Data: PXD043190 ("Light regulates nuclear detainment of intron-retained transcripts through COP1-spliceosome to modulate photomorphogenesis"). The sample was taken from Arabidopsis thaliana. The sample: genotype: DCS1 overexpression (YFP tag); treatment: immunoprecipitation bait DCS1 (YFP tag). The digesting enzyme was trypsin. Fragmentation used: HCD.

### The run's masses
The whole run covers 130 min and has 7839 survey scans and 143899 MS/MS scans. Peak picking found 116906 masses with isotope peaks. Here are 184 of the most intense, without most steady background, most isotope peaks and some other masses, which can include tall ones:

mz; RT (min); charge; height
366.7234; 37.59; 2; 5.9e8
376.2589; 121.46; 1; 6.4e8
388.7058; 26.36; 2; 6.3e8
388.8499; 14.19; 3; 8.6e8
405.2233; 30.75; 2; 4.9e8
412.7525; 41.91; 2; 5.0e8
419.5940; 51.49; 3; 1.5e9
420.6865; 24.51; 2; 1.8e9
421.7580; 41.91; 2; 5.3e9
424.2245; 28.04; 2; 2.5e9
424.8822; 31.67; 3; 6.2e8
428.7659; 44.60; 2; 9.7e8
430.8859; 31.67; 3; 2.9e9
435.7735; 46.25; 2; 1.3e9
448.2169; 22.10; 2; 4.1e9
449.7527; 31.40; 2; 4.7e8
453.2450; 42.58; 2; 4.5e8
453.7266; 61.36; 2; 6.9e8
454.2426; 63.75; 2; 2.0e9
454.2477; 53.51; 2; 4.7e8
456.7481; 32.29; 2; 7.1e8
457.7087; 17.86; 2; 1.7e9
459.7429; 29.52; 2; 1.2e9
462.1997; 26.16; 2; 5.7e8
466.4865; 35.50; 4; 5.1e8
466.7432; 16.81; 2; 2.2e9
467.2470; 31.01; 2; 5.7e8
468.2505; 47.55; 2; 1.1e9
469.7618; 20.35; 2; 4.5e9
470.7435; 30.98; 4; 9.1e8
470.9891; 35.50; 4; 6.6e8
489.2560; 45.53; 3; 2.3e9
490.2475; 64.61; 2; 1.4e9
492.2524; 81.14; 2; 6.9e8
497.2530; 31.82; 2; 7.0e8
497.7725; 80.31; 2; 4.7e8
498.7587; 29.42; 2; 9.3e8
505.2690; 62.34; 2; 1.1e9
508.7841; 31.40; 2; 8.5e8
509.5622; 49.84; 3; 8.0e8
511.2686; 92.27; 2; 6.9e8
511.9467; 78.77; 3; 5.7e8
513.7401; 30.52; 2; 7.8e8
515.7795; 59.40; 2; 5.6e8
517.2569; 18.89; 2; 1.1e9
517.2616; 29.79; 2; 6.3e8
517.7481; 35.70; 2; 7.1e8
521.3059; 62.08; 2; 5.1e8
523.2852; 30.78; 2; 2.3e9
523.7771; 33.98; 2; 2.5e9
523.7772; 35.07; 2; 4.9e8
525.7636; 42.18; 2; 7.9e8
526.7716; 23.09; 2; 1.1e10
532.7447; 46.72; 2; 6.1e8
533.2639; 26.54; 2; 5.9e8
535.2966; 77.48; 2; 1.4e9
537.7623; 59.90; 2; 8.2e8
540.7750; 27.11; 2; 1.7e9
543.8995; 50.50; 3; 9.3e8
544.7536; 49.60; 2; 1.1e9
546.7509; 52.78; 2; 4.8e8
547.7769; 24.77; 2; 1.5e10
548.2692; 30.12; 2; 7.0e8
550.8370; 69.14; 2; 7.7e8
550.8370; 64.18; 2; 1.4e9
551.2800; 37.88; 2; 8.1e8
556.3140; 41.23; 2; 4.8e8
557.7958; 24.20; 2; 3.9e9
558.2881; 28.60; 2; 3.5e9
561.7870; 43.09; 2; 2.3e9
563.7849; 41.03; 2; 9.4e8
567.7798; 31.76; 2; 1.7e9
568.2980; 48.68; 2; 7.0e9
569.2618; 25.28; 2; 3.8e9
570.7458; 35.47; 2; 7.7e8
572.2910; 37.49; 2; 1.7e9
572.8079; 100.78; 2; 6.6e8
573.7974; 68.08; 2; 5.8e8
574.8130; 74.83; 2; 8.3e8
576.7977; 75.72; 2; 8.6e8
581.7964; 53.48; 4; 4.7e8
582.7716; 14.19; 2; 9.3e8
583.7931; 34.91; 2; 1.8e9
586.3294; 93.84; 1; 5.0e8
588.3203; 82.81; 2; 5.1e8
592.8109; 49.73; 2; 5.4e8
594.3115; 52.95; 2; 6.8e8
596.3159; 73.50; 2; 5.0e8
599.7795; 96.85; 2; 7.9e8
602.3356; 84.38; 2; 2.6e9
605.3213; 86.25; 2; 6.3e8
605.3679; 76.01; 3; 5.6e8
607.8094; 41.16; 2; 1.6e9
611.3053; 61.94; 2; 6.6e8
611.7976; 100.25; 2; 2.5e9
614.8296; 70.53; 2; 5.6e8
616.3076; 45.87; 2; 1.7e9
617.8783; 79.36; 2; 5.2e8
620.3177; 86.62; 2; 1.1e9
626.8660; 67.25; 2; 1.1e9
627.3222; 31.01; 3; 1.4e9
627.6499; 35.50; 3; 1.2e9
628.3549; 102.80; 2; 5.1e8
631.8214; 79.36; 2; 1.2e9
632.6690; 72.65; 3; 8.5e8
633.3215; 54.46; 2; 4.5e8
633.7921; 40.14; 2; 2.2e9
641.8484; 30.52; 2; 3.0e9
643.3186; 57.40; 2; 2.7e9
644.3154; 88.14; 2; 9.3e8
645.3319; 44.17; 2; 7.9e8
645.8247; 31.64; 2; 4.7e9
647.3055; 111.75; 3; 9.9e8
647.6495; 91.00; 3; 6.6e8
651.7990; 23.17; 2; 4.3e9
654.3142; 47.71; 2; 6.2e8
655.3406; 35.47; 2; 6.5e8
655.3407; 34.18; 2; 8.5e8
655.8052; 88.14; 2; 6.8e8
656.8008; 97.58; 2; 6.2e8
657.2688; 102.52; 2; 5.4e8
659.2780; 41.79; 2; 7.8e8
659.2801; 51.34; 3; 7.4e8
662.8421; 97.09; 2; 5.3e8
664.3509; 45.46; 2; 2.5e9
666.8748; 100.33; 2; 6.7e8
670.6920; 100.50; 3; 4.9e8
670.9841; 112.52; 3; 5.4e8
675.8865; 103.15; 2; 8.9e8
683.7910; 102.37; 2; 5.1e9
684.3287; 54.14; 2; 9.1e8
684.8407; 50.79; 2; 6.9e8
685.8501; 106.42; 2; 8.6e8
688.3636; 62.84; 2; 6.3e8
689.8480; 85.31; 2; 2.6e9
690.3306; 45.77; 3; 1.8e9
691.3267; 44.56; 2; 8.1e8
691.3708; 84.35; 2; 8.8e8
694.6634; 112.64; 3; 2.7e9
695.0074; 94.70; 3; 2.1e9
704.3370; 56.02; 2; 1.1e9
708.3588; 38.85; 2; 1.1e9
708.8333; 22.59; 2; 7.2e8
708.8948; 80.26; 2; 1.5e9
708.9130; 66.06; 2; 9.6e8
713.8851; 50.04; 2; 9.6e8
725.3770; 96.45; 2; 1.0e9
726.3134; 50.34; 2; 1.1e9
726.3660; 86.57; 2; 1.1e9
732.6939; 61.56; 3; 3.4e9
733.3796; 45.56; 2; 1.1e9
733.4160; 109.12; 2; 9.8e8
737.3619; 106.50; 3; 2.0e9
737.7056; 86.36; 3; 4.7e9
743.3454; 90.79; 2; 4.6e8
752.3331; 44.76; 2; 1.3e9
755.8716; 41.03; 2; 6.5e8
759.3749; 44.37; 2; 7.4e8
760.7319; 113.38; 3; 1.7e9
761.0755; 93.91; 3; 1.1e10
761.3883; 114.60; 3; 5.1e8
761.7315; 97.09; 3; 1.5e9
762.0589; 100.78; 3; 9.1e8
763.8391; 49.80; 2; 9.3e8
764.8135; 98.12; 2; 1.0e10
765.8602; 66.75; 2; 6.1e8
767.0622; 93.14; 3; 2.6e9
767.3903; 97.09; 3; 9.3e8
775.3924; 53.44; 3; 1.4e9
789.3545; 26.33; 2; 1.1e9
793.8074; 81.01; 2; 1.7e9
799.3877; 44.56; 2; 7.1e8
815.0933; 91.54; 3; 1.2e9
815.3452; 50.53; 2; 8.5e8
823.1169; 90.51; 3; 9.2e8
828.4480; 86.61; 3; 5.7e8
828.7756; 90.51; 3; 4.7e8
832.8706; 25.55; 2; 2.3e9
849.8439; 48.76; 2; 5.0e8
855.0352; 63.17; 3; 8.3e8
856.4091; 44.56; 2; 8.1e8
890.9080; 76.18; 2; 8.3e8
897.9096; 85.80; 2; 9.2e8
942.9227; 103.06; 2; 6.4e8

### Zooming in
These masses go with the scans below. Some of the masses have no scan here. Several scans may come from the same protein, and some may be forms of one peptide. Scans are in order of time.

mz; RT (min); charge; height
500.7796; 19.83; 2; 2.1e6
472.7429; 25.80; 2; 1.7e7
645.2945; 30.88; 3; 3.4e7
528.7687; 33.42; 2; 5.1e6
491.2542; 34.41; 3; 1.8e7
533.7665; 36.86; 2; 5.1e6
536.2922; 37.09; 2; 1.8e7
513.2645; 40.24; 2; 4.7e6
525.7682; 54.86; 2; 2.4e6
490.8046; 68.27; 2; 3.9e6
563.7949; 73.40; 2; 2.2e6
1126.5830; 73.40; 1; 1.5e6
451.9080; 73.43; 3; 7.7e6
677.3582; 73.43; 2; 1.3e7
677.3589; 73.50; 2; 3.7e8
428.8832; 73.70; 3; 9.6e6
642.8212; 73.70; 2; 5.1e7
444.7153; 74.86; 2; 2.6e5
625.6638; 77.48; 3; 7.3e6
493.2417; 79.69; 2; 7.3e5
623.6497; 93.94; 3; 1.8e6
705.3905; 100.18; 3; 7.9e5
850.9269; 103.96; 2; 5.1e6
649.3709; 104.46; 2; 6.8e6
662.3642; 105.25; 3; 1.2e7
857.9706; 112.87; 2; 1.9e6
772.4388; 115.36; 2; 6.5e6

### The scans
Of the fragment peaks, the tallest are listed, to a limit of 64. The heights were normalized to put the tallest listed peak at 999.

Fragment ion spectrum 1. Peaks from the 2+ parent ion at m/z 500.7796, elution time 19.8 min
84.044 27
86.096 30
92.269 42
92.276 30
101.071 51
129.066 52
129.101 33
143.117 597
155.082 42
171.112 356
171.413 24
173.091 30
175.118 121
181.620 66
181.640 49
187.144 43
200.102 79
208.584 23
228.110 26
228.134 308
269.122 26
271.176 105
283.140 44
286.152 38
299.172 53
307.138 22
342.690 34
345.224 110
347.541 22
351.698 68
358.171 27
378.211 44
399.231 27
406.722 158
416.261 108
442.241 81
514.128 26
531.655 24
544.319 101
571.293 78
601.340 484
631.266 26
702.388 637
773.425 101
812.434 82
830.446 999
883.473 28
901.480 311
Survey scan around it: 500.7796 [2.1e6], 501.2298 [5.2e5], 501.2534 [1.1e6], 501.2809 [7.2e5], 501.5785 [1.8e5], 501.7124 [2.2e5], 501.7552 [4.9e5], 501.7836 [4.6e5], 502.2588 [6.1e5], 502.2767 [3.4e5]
Matches:
- VAGATGQAGIR [high]
Source protein: Protein PLASTID TRANSCRIPTIONALLY ACTIVE 16, chloroplastic (PTAC16, Q9STF2)
Annotated peaks:
830.446: y(9)
702.388: y(7)
143.117: a(2)
601.340: y(6)
171.112: b(2)
901.480: y(10)
228.134: b(3)
406.722: y(9)-H2O++
175.118: y(1)
345.224: y(3)
416.261: y(4)
271.176: y(2)-NH3
773.425: y(8)
544.319: y(5)
812.434: y(9)-H2O
442.241: y(10)-H2O++
200.102: QA internal
351.698: y(7)++
299.172: b(4)
129.066: AG internal
101.071: Q immonium
378.211: y(8)-H2O++
155.082: AT-H2O internal
342.690: y(7)-H2O++
173.091: AT internal
86.096: L/I immonium
883.473: y(10)-H2O
399.231: y(4)-NH3
358.171: ATGQ internal
84.044: Q-NH3 immonium

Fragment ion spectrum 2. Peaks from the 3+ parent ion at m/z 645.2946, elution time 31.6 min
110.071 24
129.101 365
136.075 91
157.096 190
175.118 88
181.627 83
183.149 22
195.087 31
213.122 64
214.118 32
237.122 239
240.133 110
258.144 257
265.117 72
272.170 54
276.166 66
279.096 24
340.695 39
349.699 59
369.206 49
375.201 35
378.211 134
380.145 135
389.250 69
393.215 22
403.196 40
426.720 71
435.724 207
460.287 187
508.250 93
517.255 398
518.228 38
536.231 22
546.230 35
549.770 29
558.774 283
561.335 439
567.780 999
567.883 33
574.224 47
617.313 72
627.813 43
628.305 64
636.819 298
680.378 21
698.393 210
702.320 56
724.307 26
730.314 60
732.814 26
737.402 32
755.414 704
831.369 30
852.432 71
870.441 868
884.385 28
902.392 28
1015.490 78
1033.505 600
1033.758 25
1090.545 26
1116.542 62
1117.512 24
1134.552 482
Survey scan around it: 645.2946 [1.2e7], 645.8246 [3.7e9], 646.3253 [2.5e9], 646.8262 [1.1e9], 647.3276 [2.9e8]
Matches: no peptide assigned

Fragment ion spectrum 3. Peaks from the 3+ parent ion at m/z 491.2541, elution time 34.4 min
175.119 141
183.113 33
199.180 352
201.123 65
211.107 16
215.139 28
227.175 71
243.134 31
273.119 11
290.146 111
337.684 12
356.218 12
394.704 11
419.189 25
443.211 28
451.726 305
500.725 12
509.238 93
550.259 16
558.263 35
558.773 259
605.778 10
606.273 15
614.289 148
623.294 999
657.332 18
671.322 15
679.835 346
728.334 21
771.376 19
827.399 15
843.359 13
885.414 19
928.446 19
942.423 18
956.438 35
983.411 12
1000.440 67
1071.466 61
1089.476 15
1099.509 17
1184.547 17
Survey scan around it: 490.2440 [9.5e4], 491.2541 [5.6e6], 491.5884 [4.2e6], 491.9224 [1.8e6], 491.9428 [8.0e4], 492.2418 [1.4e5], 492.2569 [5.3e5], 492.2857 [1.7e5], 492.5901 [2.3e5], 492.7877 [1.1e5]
Matches:
- IIEVDNNVREDR [high]
Source protein: Translocon Sec61/SecY plug domain-containing protein (AN1_LOCUS2975, A0A654EF34)
Annotated peaks:
623.294: y(10)++
199.180: a(2)
679.835: y(11)++
451.726: y(7)++
558.773: y(9)++
614.289: y(10)-H2O++
175.119: y(1)
290.146: y(2)
509.238: y(8)++
227.175: b(2)
1000.440: y(8)-NH3
558.263: y(4)-NH3
243.134: IE internal
443.211: y(7)-NH3++
215.139: IE-CO internal
419.189: y(3)
885.414: y(7)-NH3
771.376: y(6)-NH3
657.332: y(5)-NH3
1099.509: y(9)-NH3
550.259: y(9)-NH3++
671.322: y(11)-NH3++
337.684: y(5)++
356.218: b(3)
500.725: y(8)-NH3++
273.119: y(2)-NH3
394.704: y(6)++

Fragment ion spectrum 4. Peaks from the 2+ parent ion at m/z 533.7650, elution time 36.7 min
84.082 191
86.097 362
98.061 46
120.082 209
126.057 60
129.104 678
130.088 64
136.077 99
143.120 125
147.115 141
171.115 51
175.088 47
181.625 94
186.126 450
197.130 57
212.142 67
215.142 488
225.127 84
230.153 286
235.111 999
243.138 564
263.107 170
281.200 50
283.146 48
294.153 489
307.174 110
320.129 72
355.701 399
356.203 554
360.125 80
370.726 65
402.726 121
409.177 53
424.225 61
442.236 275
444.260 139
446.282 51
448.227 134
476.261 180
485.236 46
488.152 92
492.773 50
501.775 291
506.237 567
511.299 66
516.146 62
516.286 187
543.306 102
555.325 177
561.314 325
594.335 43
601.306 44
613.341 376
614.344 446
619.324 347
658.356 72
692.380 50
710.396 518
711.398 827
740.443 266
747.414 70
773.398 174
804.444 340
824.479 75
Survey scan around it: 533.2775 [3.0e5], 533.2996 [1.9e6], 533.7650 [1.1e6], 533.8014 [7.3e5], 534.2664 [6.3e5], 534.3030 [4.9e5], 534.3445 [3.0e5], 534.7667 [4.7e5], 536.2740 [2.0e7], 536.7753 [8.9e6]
Matches:
- DFGKLPDM(ox)K [high]
Source protein: Protein PLASTID TRANSCRIPTIONALLY ACTIVE 16, chloroplastic (PTAC16, Q9STF2)
Annotated peaks:
235.111: a(2)
129.104: y(1)-H2O
506.237: y(4)
294.153: y(2)
86.097: L/I immonium
619.324: y(5)
804.444: y(7)
561.314: b(5)
501.775: prec-CH4SO++
230.153: y(2)-CH4SO
442.236: y(4)-CH4SO
740.443: y(7)-CH4SO
120.082: F immonium
84.082: K-NH3 immonium
476.261: y(8)++
555.325: y(5)-CH4SO
773.398: b(7)
263.107: b(2)
147.115: y(1)
444.260: y(8)-CH4SO++
448.227: b(4)
402.726: y(7)++
543.306: b(5)-H2O
320.129: b(3)
747.414: y(6)
370.726: y(7)-CH4SO++
130.088: y(1)-NH3
409.177: y(3)
446.282: FGKL internal
601.306: y(5)-H2O

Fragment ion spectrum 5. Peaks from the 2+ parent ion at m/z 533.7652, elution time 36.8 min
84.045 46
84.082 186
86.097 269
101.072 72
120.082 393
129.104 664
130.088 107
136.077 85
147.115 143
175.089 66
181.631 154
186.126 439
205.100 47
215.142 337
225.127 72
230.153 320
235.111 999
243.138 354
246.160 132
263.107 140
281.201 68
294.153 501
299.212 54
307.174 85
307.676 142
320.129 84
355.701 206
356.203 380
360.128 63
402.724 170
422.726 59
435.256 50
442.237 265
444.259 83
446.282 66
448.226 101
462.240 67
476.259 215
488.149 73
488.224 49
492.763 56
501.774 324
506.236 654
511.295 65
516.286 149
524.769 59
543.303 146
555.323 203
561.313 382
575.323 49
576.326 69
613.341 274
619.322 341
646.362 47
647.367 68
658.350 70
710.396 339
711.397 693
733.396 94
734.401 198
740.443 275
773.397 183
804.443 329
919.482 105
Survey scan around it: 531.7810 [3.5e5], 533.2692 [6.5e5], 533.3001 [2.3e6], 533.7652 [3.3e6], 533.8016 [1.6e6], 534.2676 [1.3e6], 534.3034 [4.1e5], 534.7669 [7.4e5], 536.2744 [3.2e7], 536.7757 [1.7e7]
Same precursor as scan 4 and at about the same time. Shared peaks include scan 4's b(7), y(1), y(2), y(4), y(5), y(7), y(7)++ and y(8)++.
Matches:
- DFGKLPDM(ox)K [high]
Source protein: Protein PLASTID TRANSCRIPTIONALLY ACTIVE 16, chloroplastic (PTAC16, Q9STF2)
Annotated peaks:
235.111: a(2)
129.104: y(1)-H2O
506.236: y(4)
294.153: y(2)
186.126: GK internal
120.082: F immonium
561.313: b(5)
619.322: y(5)
804.443: y(7)
501.774: prec-CH4SO++
230.153: y(2)-CH4SO
740.443: y(7)-CH4SO
86.097: L/I immonium
442.237: y(4)-CH4SO
476.259: y(8)++
555.323: y(5)-CH4SO
84.082: K-NH3 immonium
773.397: b(7)
402.724: y(7)++
543.303: b(5)-H2O
147.115: y(1)
263.107: b(2)
130.088: y(1)-NH3
448.226: b(4)
320.129: b(3)
444.259: y(8)-CH4SO++
446.282: FGKL internal
360.128: PDM(ox) internal
524.769: prec-H2O++
299.212: GKL internal
488.224: y(4)-H2O
205.100: FG internal

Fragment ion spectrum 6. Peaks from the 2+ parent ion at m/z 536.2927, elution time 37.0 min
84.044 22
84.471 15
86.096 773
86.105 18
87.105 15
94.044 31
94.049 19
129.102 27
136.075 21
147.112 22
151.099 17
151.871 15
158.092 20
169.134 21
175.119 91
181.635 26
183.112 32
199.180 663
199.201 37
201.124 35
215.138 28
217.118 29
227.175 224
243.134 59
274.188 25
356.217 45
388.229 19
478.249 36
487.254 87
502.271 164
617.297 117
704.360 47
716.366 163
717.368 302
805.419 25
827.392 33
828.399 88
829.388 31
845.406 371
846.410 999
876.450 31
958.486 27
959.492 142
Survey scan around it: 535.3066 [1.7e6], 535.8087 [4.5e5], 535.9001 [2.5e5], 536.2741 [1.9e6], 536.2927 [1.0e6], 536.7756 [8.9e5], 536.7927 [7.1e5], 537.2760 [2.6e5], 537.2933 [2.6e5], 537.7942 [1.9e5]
Compared with scan 3, the neutral mass is about 400.17 Da lighter. Recurring here: scan 3's b(2), b(3) and y(1).
Matches:
- IIEVDNNVR [high]
Source protein: Translocon Sec61/SecY plug domain-containing protein (AN1_LOCUS2975, A0A654EF34)
Annotated peaks:
86.096: L/I immonium
199.180: a(2)
845.406: y(7)
227.175: b(2)
502.271: y(4)
716.366: y(6)
617.297: y(5)
175.119: y(1)
243.134: IE internal
356.217: b(3)
827.392: y(7)-H2O
215.138: IE-CO internal
958.486: y(8)
274.188: y(2)
84.044: E-H2O immonium
158.092: y(1)-NH3
388.229: y(3)

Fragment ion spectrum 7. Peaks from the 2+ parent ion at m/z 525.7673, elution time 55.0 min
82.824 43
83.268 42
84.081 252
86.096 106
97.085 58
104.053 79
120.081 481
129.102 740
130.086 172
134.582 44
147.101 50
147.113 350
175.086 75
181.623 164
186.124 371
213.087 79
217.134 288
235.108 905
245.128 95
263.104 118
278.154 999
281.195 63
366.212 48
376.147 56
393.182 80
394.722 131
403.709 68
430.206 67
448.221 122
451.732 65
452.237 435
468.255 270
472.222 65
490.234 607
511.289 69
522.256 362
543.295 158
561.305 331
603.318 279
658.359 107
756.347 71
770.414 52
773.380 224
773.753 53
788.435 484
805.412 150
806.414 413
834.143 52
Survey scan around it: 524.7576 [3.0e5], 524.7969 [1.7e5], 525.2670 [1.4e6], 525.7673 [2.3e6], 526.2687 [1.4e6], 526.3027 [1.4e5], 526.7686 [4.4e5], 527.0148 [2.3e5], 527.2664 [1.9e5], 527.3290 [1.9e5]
Against scan 4, the neutral mass is about 16.00 Da lighter. Recurring here: that scan's b(2), b(4), b(5) and y(1). Shifted by that mass: that scan's y(2) to 278.154, y(3) to 393.182, y(4) to 490.234, y(5) to 603.318, y(7) to 788.435.
Matches:
- DFGKLPDMK [high]
Source protein: Protein PLASTID TRANSCRIPTIONALLY ACTIVE 16, chloroplastic (PTAC16, Q9STF2)
Annotated peaks:
278.154: y(2)
235.108: a(2)
129.102: y(1)-H2O
490.234: y(4)
788.435: y(7)
120.081: F immonium
186.124: GK internal
147.113: y(1)
561.305: b(5)
603.318: y(5)
468.255: y(8)++
84.081: K-NH3 immonium
773.380: b(7)
130.086: y(1)-NH3
543.295: b(5)-H2O
394.722: y(7)++
448.221: b(4)
263.104: b(2)
658.359: b(6)
86.096: L/I immonium
393.182: y(3)
104.053: M immonium
213.087: PD internal
430.206: b(4)-H2O
472.222: y(4)-H2O
366.212: y(6)++

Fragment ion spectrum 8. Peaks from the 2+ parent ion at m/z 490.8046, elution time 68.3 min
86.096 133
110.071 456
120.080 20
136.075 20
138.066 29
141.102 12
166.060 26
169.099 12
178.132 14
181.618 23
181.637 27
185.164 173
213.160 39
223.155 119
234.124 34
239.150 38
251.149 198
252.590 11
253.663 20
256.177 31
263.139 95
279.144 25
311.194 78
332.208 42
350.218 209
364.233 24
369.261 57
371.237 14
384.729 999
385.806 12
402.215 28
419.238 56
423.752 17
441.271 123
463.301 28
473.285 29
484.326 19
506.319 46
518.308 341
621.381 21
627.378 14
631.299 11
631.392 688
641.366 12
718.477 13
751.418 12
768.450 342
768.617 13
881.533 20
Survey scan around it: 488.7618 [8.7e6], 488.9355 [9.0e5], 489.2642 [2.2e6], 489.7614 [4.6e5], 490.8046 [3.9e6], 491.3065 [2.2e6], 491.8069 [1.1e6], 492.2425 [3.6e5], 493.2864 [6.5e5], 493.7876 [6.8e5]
Matches:
- VLHLVRPF [high]
Source protein: Translocon Sec61/SecY plug domain-containing protein (AN1_LOCUS2975, A0A654EF34)
Annotated peaks:
384.729: y(6)++
631.392: y(5)
110.071: H immonium
768.450: y(6)
518.308: y(4)
350.218: b(3)
251.149: LH internal
185.164: a(2)
86.096: L/I immonium
441.271: y(7)++
223.155: LH-CO internal
263.139: y(2)
369.261: LVR internal
419.238: y(3)
506.319: HLVR internal
332.208: b(3)-H2O
213.160: b(2)
256.177: VR internal
402.215: y(3)-NH3
463.301: b(4)
364.233: LHL internal
120.080: F immonium
881.533: y(7)
718.477: b(6)
751.418: y(6)-NH3

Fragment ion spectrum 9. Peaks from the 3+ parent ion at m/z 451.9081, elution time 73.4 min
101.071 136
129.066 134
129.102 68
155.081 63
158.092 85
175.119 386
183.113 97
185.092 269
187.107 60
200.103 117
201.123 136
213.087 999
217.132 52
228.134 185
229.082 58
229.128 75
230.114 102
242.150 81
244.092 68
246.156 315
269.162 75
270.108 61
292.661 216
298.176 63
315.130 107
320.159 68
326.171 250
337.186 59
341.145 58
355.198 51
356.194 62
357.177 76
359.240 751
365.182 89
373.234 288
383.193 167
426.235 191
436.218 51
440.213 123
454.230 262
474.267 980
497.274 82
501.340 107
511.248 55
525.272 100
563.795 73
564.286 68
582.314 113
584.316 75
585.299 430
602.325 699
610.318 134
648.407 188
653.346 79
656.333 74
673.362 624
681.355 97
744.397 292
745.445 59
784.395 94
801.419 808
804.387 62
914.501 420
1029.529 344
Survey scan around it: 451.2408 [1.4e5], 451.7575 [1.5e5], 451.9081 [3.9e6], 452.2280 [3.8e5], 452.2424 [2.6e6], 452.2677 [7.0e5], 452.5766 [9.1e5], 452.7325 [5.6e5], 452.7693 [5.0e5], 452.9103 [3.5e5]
Matches:
- AGVPDLGAAQDLAR [high]
Source protein: Protein PLASTID TRANSCRIPTIONALLY ACTIVE 16, chloroplastic (PTAC16, Q9STF2)
Annotated peaks:
213.087: PD internal
474.267: y(4)
801.419: y(8)
359.240: y(3)
602.325: y(5)
673.362: y(6)
585.299: y(5)-NH3
914.501: y(9)
175.119: y(1)
1029.529: y(10)
246.156: y(2)
744.397: y(7)
185.092: PD-CO internal
454.230: PDLGA internal
326.171: PDL internal
292.661: y(5)-H2O++
228.134: b(3)
383.193: PDLG internal
101.071: a(2)
610.318: b(7)
129.066: b(2)
440.213: b(5)
200.103: AQ internal
315.130: AQD internal
681.355: b(8)
784.395: y(8)-NH3
158.092: y(1)-NH3
242.150: LGA internal
357.177: QDL internal
229.128: y(2)-NH3
584.316: y(5)-H2O
656.333: y(6)-NH3
563.795: y(11)++
244.092: QD internal
337.186: y(6)++

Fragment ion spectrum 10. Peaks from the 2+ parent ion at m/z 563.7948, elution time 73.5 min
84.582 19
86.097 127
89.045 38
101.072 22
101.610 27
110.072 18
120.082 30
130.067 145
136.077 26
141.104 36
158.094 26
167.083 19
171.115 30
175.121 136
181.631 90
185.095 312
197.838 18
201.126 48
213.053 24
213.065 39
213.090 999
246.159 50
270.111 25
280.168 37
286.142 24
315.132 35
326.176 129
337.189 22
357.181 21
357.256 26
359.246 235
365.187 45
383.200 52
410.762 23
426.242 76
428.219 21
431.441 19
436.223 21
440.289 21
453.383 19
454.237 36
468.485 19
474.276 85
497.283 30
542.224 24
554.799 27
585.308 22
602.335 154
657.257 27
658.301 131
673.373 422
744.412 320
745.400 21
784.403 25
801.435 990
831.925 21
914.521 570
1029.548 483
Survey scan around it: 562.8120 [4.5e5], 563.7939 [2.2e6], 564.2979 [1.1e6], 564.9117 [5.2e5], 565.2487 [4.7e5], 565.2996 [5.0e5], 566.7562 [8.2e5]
Against scan 9, the neutral mass is about 227.13 Da lighter. Recurring here: scan 9's y(4), y(5), y(6), y(6)++, y(7), y(8), y(9) and y(10). Moved by the same mass: scan 9's b(5) to 213.090 (b(2) here), b(7) to 383.200 (b(4) here), b(8) to 454.237 (b(5) here).
Matches:
- PDLGAAQDLAR [high]
Source protein: Protein PLASTID TRANSCRIPTIONALLY ACTIVE 16, chloroplastic (PTAC16, Q9STF2)
Annotated peaks:
213.090: b(2)
801.435: y(8)
914.521: y(9)
1029.548: y(10)
673.373: y(6)
744.412: y(7)
185.095: a(2)
359.246: y(3)
602.335: y(5)
175.121: y(1)
326.176: b(3)
86.097: L/I immonium
474.276: y(4)
426.242: a(5)
383.200: b(4)
246.159: y(2)
365.187: b(4)-H2O
454.237: b(5)
315.132: AQD internal
171.115: LG internal
554.799: prec-H2O++
158.094: y(1)-NH3
784.403: y(8)-NH3
286.142: DLG internal
101.072: Q immonium
337.189: y(6)++
585.308: y(5)-NH3
428.219: AQDL internal
436.223: b(5)-H2O
357.181: QDL internal

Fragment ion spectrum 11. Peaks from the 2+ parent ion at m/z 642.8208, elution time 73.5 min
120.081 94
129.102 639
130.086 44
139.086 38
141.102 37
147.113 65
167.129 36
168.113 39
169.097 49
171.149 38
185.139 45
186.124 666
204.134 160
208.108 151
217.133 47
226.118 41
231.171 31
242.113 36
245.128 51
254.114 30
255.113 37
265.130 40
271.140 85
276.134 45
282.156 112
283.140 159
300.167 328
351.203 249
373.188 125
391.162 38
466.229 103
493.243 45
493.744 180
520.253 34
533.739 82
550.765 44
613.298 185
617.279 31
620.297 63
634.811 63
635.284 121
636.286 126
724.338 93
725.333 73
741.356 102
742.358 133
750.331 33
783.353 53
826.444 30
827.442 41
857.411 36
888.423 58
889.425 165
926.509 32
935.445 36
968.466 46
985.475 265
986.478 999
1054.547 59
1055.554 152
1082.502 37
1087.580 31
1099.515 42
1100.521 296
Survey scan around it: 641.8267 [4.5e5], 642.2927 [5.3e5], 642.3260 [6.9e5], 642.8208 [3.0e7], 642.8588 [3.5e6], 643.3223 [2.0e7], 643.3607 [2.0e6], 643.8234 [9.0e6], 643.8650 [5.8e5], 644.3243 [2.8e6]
Matches:
- GKNPFQFDFGK [high]
Source protein: Protein PLASTID TRANSCRIPTIONALLY ACTIVE 16, chloroplastic (PTAC16, Q9STF2)
Annotated peaks:
186.124: b(2)
129.102: y(1)-H2O
300.167: b(3)
985.475: y(8)
351.203: y(3)
613.298: y(5)
204.134: y(2)
283.140: b(3)-NH3
373.188: PFQ internal
635.284: PFQFD internal
282.156: b(3)-H2O
466.229: y(4)
741.356: y(6)
120.081: F immonium
147.113: y(1)
888.423: y(7)
169.097: b(2)-NH3
493.243: y(8)++
130.086: y(1)-NH3
1099.515: y(9)
168.113: b(2)-H2O
391.162: QFD internal
1082.502: y(9)-NH3
520.253: PFQF internal

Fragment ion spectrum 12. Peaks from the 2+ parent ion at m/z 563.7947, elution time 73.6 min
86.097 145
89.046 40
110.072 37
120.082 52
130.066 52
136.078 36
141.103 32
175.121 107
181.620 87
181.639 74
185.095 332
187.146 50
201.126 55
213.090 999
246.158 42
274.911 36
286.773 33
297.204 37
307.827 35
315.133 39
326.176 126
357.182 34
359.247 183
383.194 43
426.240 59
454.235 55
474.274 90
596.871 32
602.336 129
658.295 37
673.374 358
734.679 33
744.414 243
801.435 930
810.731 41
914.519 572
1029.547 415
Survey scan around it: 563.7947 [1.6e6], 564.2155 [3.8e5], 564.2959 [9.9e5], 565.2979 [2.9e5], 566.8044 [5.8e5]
The same precursor as scan 10 and at about the same time. Shared peaks include scan 10's y(3), y(4), y(5), y(6), y(7), y(8), y(9) and y(10).
Matches:
- PDLGAAQDLAR [high]
Source protein: Protein PLASTID TRANSCRIPTIONALLY ACTIVE 16, chloroplastic (PTAC16, Q9STF2)
Annotated peaks:
213.090: b(2)
801.435: y(8)
914.519: y(9)
1029.547: y(10)
673.374: y(6)
185.095: a(2)
744.414: y(7)
359.247: y(3)
86.097: L/I immonium
602.336: y(5)
326.176: b(3)
175.121: y(1)
474.274: y(4)
426.240: a(5)
454.235: b(5)
383.194: b(4)
246.158: y(2)
315.133: AQD internal
357.182: QDL internal

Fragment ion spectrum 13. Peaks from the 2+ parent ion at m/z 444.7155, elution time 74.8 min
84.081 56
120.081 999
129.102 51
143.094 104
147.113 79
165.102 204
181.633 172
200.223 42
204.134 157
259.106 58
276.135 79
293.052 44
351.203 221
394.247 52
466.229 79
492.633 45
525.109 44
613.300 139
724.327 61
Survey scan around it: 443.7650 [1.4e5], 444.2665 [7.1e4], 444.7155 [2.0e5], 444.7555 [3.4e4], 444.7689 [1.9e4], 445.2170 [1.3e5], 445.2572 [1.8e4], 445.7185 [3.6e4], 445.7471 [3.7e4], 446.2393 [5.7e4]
Relative to scan 11, the neutral mass is about 396.21 Da lighter. The peaks in common include scan 11's y(1), y(2), y(3), y(4) and y(5).
Matches:
- FQFDFGK [high]
Source protein: Protein PLASTID TRANSCRIPTIONALLY ACTIVE 16, chloroplastic (PTAC16, Q9STF2)
Annotated peaks:
120.081: F immonium
351.203: y(3)
204.134: y(2)
613.300: y(5)
276.135: b(2)
147.113: y(1)
466.229: y(4)
724.327: y(6)-NH3
259.106: b(2)-NH3
84.081: K-NH3 immonium
129.102: y(1)-H2O

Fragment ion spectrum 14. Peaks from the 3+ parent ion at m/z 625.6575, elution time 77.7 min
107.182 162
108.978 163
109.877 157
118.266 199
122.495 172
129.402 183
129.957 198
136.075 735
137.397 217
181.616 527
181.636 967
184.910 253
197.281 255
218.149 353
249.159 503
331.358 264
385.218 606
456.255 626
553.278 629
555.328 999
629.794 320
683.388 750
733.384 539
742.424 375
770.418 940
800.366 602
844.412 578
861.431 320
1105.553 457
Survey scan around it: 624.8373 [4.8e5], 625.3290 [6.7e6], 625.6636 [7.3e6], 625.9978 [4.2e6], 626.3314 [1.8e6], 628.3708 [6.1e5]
Matches:
- RLN(deam)AVQSPFQDAESIAK [high]
Source protein: Protein PLASTID TRANSCRIPTIONALLY ACTIVE 16, chloroplastic (PTAC16, Q9STF2)
Annotated peaks:
555.328: b(5)
770.418: b(7)
683.388: b(6)
553.278: y(10)++
456.255: b(4)
385.218: b(3)
844.412: y(8)-NH3
733.384: y(7)
1105.553: y(10)
742.424: a(7)
218.149: y(2)
861.431: y(8)

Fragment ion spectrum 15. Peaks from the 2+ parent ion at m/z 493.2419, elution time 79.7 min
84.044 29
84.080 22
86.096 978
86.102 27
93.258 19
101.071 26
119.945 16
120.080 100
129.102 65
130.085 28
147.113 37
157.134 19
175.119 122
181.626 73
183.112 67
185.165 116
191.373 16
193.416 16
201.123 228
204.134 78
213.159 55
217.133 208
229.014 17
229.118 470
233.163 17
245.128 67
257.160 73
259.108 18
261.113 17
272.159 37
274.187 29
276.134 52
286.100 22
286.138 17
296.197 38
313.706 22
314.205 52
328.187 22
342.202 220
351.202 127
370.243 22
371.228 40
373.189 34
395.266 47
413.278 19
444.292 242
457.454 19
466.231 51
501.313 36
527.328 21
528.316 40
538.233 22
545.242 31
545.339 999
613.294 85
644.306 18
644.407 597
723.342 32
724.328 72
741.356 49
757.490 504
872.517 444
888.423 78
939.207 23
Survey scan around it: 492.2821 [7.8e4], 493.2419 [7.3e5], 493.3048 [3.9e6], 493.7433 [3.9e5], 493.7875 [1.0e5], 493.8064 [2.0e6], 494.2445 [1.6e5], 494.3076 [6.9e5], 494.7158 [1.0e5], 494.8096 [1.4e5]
Compared with scan 13, the neutral mass is about 97.05 Da heavier. Shared peaks include that scan's y(1), y(2), y(3), y(4) and y(5). Shifted by that mass: scan 13's b(2) to 373.189 (b(3) here).
Matches:
- PFQFDFGK [fairly high]
Source protein: Protein PLASTID TRANSCRIPTIONALLY ACTIVE 16, chloroplastic (PTAC16, Q9STF2)
Annotated peaks:
217.133: a(2)
351.202: y(3)
120.080: F immonium
613.294: y(5)
204.134: y(2)
888.423: y(7)
724.328: y(6)-NH3
245.128: b(2)
129.102: y(1)-H2O
466.231: y(4)
741.356: y(6)
147.113: y(1)
373.189: b(3)
723.342: y(6)-H2O
84.044: Q-NH3 immonium
130.085: y(1)-NH3
101.071: Q immonium
84.080: K-NH3 immonium

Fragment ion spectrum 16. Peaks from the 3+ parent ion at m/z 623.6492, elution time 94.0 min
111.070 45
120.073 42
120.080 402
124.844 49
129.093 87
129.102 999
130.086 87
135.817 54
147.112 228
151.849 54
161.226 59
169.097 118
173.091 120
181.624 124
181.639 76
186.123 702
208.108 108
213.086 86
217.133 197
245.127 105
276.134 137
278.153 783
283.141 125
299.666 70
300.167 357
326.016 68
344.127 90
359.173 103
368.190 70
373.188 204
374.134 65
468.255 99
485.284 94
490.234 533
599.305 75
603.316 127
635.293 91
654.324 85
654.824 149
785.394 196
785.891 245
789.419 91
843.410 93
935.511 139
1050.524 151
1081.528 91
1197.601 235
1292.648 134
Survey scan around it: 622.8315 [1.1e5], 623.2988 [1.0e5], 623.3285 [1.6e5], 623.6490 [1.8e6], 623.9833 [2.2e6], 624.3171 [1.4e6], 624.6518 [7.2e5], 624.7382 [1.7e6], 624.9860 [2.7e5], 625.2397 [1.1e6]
Against scan 11, the neutral mass is about 584.30 Da heavier. The peaks in common include scan 11's b(2), b(3) and y(1). Moved by the same mass, divided by the ion's charge: that scan's y(3) to 935.511 (y(8) here), y(4) to 1050.524 (y(9) here), y(5) to 1197.601 (y(10) here), y(8)++ to 785.394 (y(13)++ here).
Matches:
- GKNPFQFDFGKLPDMK [high]
Source protein: Protein PLASTID TRANSCRIPTIONALLY ACTIVE 16, chloroplastic (PTAC16, Q9STF2)
Annotated peaks:
129.102: y(1)-H2O
278.153: y(2)
186.123: b(2)
490.234: y(4)
120.080: F immonium
300.167: b(3)
785.891: y(13)++ M+1
1197.601: y(10)
147.112: y(1)
373.188: PFQ internal
217.133: PF-CO internal
785.394: y(13)++
1050.524: y(9)
654.824: y(11)-NH3++
935.511: y(8)
276.134: FQ internal
603.316: y(5)
283.141: b(3)-NH3
169.097: b(2)-NH3
245.127: PF internal
359.173: NPF internal
468.255: y(8)++
1081.528: b(9)
344.127: PDM internal
130.086: y(1)-NH3
213.086: PD internal
599.305: y(10)++

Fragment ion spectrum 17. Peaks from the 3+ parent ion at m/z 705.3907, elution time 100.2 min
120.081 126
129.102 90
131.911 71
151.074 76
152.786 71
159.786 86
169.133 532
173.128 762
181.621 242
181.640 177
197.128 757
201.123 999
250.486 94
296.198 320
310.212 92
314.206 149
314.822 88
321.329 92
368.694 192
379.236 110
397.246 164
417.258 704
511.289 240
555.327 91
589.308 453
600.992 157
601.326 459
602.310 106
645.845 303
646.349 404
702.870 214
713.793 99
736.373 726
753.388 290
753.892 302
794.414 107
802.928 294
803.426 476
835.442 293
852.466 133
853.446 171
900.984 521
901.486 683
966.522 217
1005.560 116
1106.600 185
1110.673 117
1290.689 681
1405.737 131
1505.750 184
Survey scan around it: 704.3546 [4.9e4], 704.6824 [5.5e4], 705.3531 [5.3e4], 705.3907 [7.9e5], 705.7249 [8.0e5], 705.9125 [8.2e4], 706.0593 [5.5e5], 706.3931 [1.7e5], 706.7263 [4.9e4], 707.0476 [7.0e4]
Matches:
- SLIPVVTNPSTGLVFGN(deam)NRK [fairly high]
Source protein: Protein PLASTID TRANSCRIPTIONALLY ACTIVE 16, chloroplastic (PTAC16, Q9STF2)
Annotated peaks:
201.123: b(2)
173.128: a(2)
197.128: PV internal
736.373: y(6)
417.258: y(3)
901.486: y(17)++ M+1
1290.689: y(12)
169.133: PV-CO internal
900.984: y(17)++
803.426: y(15)++ M+1
589.308: y(5)
646.349: y(12)++ M+1
296.198: b(3)-H2O
645.845: y(12)++
753.892: y(14)++ M+1
802.928: y(15)++
835.442: y(7)
753.388: y(14)++
511.289: PVVTN internal
702.870: y(13)++
368.694: y(6)++
1106.600: y(10)
1505.750: y(14)
397.246: PVVT internal
600.992: y(17)+++
314.206: b(3)
852.466: y(16)++
120.081: F immonium
1005.560: y(9)
794.414: y(15)-NH3++
310.212: IPV internal
129.102: y(1)-H2O

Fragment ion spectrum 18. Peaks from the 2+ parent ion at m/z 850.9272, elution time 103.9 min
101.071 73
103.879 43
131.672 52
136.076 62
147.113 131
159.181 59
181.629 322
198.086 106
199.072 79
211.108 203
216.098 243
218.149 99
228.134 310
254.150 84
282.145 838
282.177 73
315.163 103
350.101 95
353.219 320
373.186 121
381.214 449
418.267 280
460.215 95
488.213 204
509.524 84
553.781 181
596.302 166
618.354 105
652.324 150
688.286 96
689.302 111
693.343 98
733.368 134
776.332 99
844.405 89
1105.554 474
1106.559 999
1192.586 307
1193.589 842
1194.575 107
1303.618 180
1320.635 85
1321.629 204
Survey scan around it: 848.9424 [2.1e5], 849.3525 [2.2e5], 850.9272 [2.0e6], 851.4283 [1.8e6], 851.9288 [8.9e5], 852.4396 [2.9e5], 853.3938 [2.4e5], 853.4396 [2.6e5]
Compared with scan 14, the neutral mass is about 174.11 Da lighter. Shared peaks include that scan's y(2), y(7) and y(10). Moved by the same mass: scan 14's b(3) to 211.108 (b(2) here), b(4) to 282.145 (b(3) here), b(5) to 381.214 (b(4) here), b(7) to 596.302 (b(6) here).
Matches:
- LN(-nh3)AVQSPFQDAESIAK [low]
Source protein: Protein PLASTID TRANSCRIPTIONALLY ACTIVE 16, chloroplastic (PTAC16, Q9STF2), if the peptide is right
Annotated peaks:
282.145: b(3)
1105.554: y(10)
381.214: b(4)
353.219: a(4)
228.134: VQ internal
1192.586: y(11)
418.267: y(4)
216.098: QS internal
488.213: PFQD internal
211.108: b(2)
1303.618: y(12)-NH3
596.302: b(6)
733.368: y(7)
147.113: y(1)
373.186: PFQ internal
198.086: QS-H2O internal
618.354: y(6)
218.149: y(2)
844.405: y(8)-NH3
1320.635: y(12)
254.150: a(3)
101.071: Q immonium

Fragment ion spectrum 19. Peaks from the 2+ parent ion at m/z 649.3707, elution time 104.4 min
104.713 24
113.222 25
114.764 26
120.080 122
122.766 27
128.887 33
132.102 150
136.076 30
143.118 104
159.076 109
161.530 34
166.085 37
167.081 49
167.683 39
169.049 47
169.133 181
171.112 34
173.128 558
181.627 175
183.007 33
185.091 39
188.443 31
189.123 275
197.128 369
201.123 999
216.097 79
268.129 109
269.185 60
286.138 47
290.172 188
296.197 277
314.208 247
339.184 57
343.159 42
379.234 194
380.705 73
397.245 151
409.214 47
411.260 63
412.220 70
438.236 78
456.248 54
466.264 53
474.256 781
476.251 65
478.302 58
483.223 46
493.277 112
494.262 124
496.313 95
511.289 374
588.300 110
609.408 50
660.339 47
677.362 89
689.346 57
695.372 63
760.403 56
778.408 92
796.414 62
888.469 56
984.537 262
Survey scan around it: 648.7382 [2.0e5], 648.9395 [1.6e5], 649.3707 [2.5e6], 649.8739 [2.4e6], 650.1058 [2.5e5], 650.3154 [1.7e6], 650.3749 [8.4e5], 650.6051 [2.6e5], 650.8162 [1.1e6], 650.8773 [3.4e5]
Compared with scan 17, this peptide measures about 816.42 Da lighter. Shared peaks include scan 17's b(2) and b(3). Moved by the same mass: scan 17's y(10) to 290.172 (y(3) here), y(12) to 474.256 (y(5) here).
Matches:
- SLIPVVTNPSTGL [high]
Source protein: Protein PLASTID TRANSCRIPTIONALLY ACTIVE 16, chloroplastic (PTAC16, Q9STF2)
Annotated peaks:
201.123: b(2)
474.256: y(5)
173.128: a(2)
511.289: PVVTN internal
197.128: PV internal
296.197: b(3)-H2O
189.123: y(2)
984.537: y(10)
314.208: b(3)
290.172: y(3)
169.133: PV-CO internal
397.245: PVVT internal
132.102: y(1)
588.300: y(6)
268.129: PST-H2O internal
159.076: TG internal
216.097: TN internal
412.220: VTNP internal
411.260: b(4)
689.346: y(7)
456.248: y(5)-H2O
167.081: PS-H2O internal
286.138: PST internal
343.159: PSTG internal
185.091: PS internal
171.112: y(2)-H2O

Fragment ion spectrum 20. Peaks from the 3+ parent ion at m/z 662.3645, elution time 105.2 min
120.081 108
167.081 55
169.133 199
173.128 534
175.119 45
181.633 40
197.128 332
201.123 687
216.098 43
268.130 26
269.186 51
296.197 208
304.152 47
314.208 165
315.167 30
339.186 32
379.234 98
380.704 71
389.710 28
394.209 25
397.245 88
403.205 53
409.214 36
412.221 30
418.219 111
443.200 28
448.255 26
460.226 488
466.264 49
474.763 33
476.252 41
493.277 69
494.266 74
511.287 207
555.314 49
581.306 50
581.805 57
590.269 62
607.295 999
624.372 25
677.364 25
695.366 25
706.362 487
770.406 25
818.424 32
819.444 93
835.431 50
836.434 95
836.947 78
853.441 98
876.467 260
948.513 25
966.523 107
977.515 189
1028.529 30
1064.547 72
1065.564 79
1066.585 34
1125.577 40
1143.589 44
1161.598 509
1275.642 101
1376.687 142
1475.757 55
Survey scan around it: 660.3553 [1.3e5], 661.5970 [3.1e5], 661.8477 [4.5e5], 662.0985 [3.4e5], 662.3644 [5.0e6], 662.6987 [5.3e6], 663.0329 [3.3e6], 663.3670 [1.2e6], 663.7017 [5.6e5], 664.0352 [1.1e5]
Relative to scan 19, this peptide measures about 687.34 Da heavier. Recurring here: that scan's b(2) and b(3). Moved by the same mass: that scan's y(1) to 819.444 (y(7) here), y(2) to 876.467 (y(8) here), y(3) to 977.515 (y(9) here), y(5) to 1161.598 (y(11) here), y(6) to 1275.642 (y(12) here).
Matches:
- SLIPVVTNPSTGLVFGNNR [high]
Source protein: Protein PLASTID TRANSCRIPTIONALLY ACTIVE 16, chloroplastic (PTAC16, Q9STF2)
Annotated peaks:
607.295: y(5)
201.123: b(2)
173.128: a(2)
1161.598: y(11)
460.226: y(4)
706.362: y(6)
197.128: PV internal
876.467: y(8)
296.197: b(3)-H2O
511.287: PVVTN internal
169.133: PV-CO internal
977.515: y(9)
314.208: b(3)
1376.687: y(13)
120.081: F immonium
1275.642: y(12)
819.444: y(7)
397.245: PVVT internal
1064.547: y(10)
590.269: y(5)-NH3
581.805: y(11)++ M+1
1475.757: y(14)
403.205: y(3)
581.306: y(11)++
555.314: PSTGLV internal
304.152: y(5)++
175.119: y(1)
1143.589: y(11)-H2O
216.098: TN internal
412.221: VTNP internal
315.167: VTN internal
443.200: y(4)-NH3

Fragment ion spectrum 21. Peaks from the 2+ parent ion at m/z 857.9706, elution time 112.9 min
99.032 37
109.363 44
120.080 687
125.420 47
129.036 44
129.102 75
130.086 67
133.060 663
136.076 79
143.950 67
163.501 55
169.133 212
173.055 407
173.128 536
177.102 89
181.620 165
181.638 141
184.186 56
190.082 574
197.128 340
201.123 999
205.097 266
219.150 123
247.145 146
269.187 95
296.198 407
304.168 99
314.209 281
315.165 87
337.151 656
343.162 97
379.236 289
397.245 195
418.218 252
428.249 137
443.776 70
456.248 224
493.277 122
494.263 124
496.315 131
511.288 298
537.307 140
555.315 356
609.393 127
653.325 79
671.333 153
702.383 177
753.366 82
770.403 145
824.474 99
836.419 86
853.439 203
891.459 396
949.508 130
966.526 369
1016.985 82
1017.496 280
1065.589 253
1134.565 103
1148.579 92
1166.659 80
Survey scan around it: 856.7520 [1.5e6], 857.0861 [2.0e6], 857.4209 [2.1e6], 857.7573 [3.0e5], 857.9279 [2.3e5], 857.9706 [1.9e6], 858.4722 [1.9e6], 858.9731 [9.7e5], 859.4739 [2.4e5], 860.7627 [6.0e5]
Against scan 20, the neutral mass is about 270.15 Da lighter. The peaks in common include that scan's b(2) and b(3). Shifted by that mass: scan 20's y(3) to 133.060 (y(1) here), y(4) to 190.082 (y(2) here), y(5) to 337.151 (y(3) here), y(11) to 891.459 (y(9) here).
Matches:
- SLIPVVTNPSTGLVFGN [high]
Source protein: Protein PLASTID TRANSCRIPTIONALLY ACTIVE 16, chloroplastic (PTAC16, Q9STF2)
Annotated peaks:
201.123: b(2)
120.080: F immonium
133.060: y(1)
337.151: y(3)
190.082: y(2)
173.128: a(2)
296.198: b(3)-H2O
173.055: y(2)-NH3
891.459: y(9)
555.315: PSTGLV internal
197.128: PV internal
511.288: PVVTN internal
314.209: b(3)
205.097: FG internal
456.248: PSTGL internal
169.133: PV-CO internal
397.245: PVVT internal
247.145: VF internal
609.393: b(6)
219.150: VF-CO internal
304.168: VFG internal
824.474: b(8)
343.162: PSTG internal
177.102: FG-CO internal
315.165: VTN internal
1166.659: b(12)

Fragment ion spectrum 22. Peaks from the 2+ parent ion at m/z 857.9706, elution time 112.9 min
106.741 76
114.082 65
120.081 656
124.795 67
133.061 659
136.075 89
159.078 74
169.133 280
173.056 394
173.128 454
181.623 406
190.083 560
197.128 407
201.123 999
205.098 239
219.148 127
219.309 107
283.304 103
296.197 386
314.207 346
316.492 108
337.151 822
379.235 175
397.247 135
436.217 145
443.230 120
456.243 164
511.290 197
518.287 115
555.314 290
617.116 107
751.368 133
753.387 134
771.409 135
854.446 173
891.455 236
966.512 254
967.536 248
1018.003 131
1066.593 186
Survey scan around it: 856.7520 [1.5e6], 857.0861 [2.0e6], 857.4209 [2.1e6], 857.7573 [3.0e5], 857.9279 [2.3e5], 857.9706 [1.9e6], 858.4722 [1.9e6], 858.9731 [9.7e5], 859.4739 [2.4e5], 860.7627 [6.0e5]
Same precursor as scan 21 and at about the same time. Shared peaks include scan 21's b(2), b(3), y(1), y(2), y(3) and y(9).
Matches:
- SLIPVVTNPSTGLVFGN [fairly high]
Source protein: Protein PLASTID TRANSCRIPTIONALLY ACTIVE 16, chloroplastic (PTAC16, Q9STF2)
Annotated peaks:
201.123: b(2)
337.151: y(3)
133.061: y(1)
120.081: F immonium
190.083: y(2)
173.128: a(2)
197.128: PV internal
173.056: y(2)-NH3
296.197: b(3)-H2O
314.207: b(3)
555.314: PSTGLV internal
169.133: PV-CO internal
205.098: FG internal
891.455: y(9)
511.290: PVVTN internal
456.243: PSTGL internal
436.217: y(4)
397.247: PVVT internal
159.078: TG internal

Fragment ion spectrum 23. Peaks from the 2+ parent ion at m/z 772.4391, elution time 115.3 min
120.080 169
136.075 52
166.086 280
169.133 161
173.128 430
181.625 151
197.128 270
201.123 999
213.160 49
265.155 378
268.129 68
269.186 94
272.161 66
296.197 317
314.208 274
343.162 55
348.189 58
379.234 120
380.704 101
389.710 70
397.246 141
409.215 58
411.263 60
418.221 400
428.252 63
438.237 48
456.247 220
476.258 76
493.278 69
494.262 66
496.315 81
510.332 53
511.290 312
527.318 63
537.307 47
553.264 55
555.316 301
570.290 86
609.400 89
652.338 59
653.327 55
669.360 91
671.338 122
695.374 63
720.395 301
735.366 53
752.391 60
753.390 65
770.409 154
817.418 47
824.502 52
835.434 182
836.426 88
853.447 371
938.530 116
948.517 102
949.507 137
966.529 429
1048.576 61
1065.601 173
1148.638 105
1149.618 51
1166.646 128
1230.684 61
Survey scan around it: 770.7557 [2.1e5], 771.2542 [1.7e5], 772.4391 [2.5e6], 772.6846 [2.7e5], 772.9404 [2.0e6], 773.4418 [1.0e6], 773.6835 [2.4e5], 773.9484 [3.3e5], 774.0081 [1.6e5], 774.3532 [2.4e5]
Relative to scan 21, this peptide measures about 171.06 Da lighter. Recurring here: scan 21's b(2), b(3), b(6) and b(12). Moved by the same mass: scan 21's y(3) to 166.086 (y(1) here), y(9) to 720.395 (y(7) here).
Matches:
- SLIPVVTNPSTGLVF [high]
Source protein: Protein PLASTID TRANSCRIPTIONALLY ACTIVE 16, chloroplastic (PTAC16, Q9STF2)
Annotated peaks:
201.123: b(2)
173.128: a(2)
265.155: y(2)
296.197: b(3)-H2O
511.290: PVVTN internal
555.316: PSTGLV internal
720.395: y(7)
166.086: y(1)
314.208: b(3)
456.247: PSTGL internal
120.080: F immonium
397.246: PVVT internal
1166.646: b(12)
1148.638: b(12)-H2O
609.400: b(6)
272.161: TGL internal
1230.684: y(12)
411.263: b(4)
343.162: PSTG internal
510.332: b(5)
824.502: b(8)
1149.618: b(12)-NH3
817.418: y(8)-NH3

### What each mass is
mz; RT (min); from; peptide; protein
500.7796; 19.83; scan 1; VAGATGQAGIR; PTAC16
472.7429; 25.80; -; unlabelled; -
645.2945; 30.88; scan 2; unlabelled; -
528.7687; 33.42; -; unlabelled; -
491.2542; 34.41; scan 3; IIEVDNNVREDR; Translocon Sec61/SecY plug domain-containing protein (A0A654EF34)
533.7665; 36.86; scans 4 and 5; DFGKLPDM(ox)K; PTAC16
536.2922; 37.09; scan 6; IIEVDNNVR; Translocon Sec61/SecY plug domain-containing protein (A0A654EF34)
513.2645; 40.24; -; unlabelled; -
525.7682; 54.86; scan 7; DFGKLPDMK; PTAC16
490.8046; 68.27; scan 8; VLHLVRPF; Translocon Sec61/SecY plug domain-containing protein (A0A654EF34)
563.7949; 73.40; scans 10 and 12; PDLGAAQDLAR; PTAC16
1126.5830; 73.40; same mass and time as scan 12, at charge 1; PDLGAAQDLAR; PTAC16
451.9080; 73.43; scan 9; AGVPDLGAAQDLAR; PTAC16
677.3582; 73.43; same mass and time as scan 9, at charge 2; AGVPDLGAAQDLAR; PTAC16
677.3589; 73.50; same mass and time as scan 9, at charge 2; AGVPDLGAAQDLAR; PTAC16
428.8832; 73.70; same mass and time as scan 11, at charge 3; GKNPFQFDFGK; PTAC16
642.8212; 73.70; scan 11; GKNPFQFDFGK; PTAC16
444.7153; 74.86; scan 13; FQFDFGK; PTAC16
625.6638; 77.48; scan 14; RLN(deam)AVQSPFQDAESIAK; PTAC16
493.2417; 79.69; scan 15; PFQFDFGK; PTAC16
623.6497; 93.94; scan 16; GKNPFQFDFGKLPDMK; PTAC16
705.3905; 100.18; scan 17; SLIPVVTNPSTGLVFGN(deam)NRK; PTAC16
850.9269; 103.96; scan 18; LN(-nh3)AVQSPFQDAESIAK (uncertain); PTAC16, if the peptide is right
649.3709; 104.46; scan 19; SLIPVVTNPSTGL; PTAC16
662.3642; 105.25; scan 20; SLIPVVTNPSTGLVFGNNR; PTAC16
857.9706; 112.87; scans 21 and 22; SLIPVVTNPSTGLVFGN; PTAC16
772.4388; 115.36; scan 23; SLIPVVTNPSTGLVF; PTAC16

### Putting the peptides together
- Scans 1, 4, 5, 7, 9, 10, 11, 12, 13, 14, 15, 16, 17, 19, 20, 21, 22 and 23: 14 peptides of Protein PLASTID TRANSCRIPTIONALLY ACTIVE 16, chloroplastic (PTAC16, Q9STF2). These scans cover residues 53-88, 96-106, 120-133 and 148-164 of its 510 residues. Scan 18 may belong here too.
- Scans 3, 6 and 8: 3 peptides of Translocon Sec61/SecY plug domain-containing protein (AN1_LOCUS2975, A0A654EF34). These scans cover residues 7-14 and 101-112 of its 475 residues.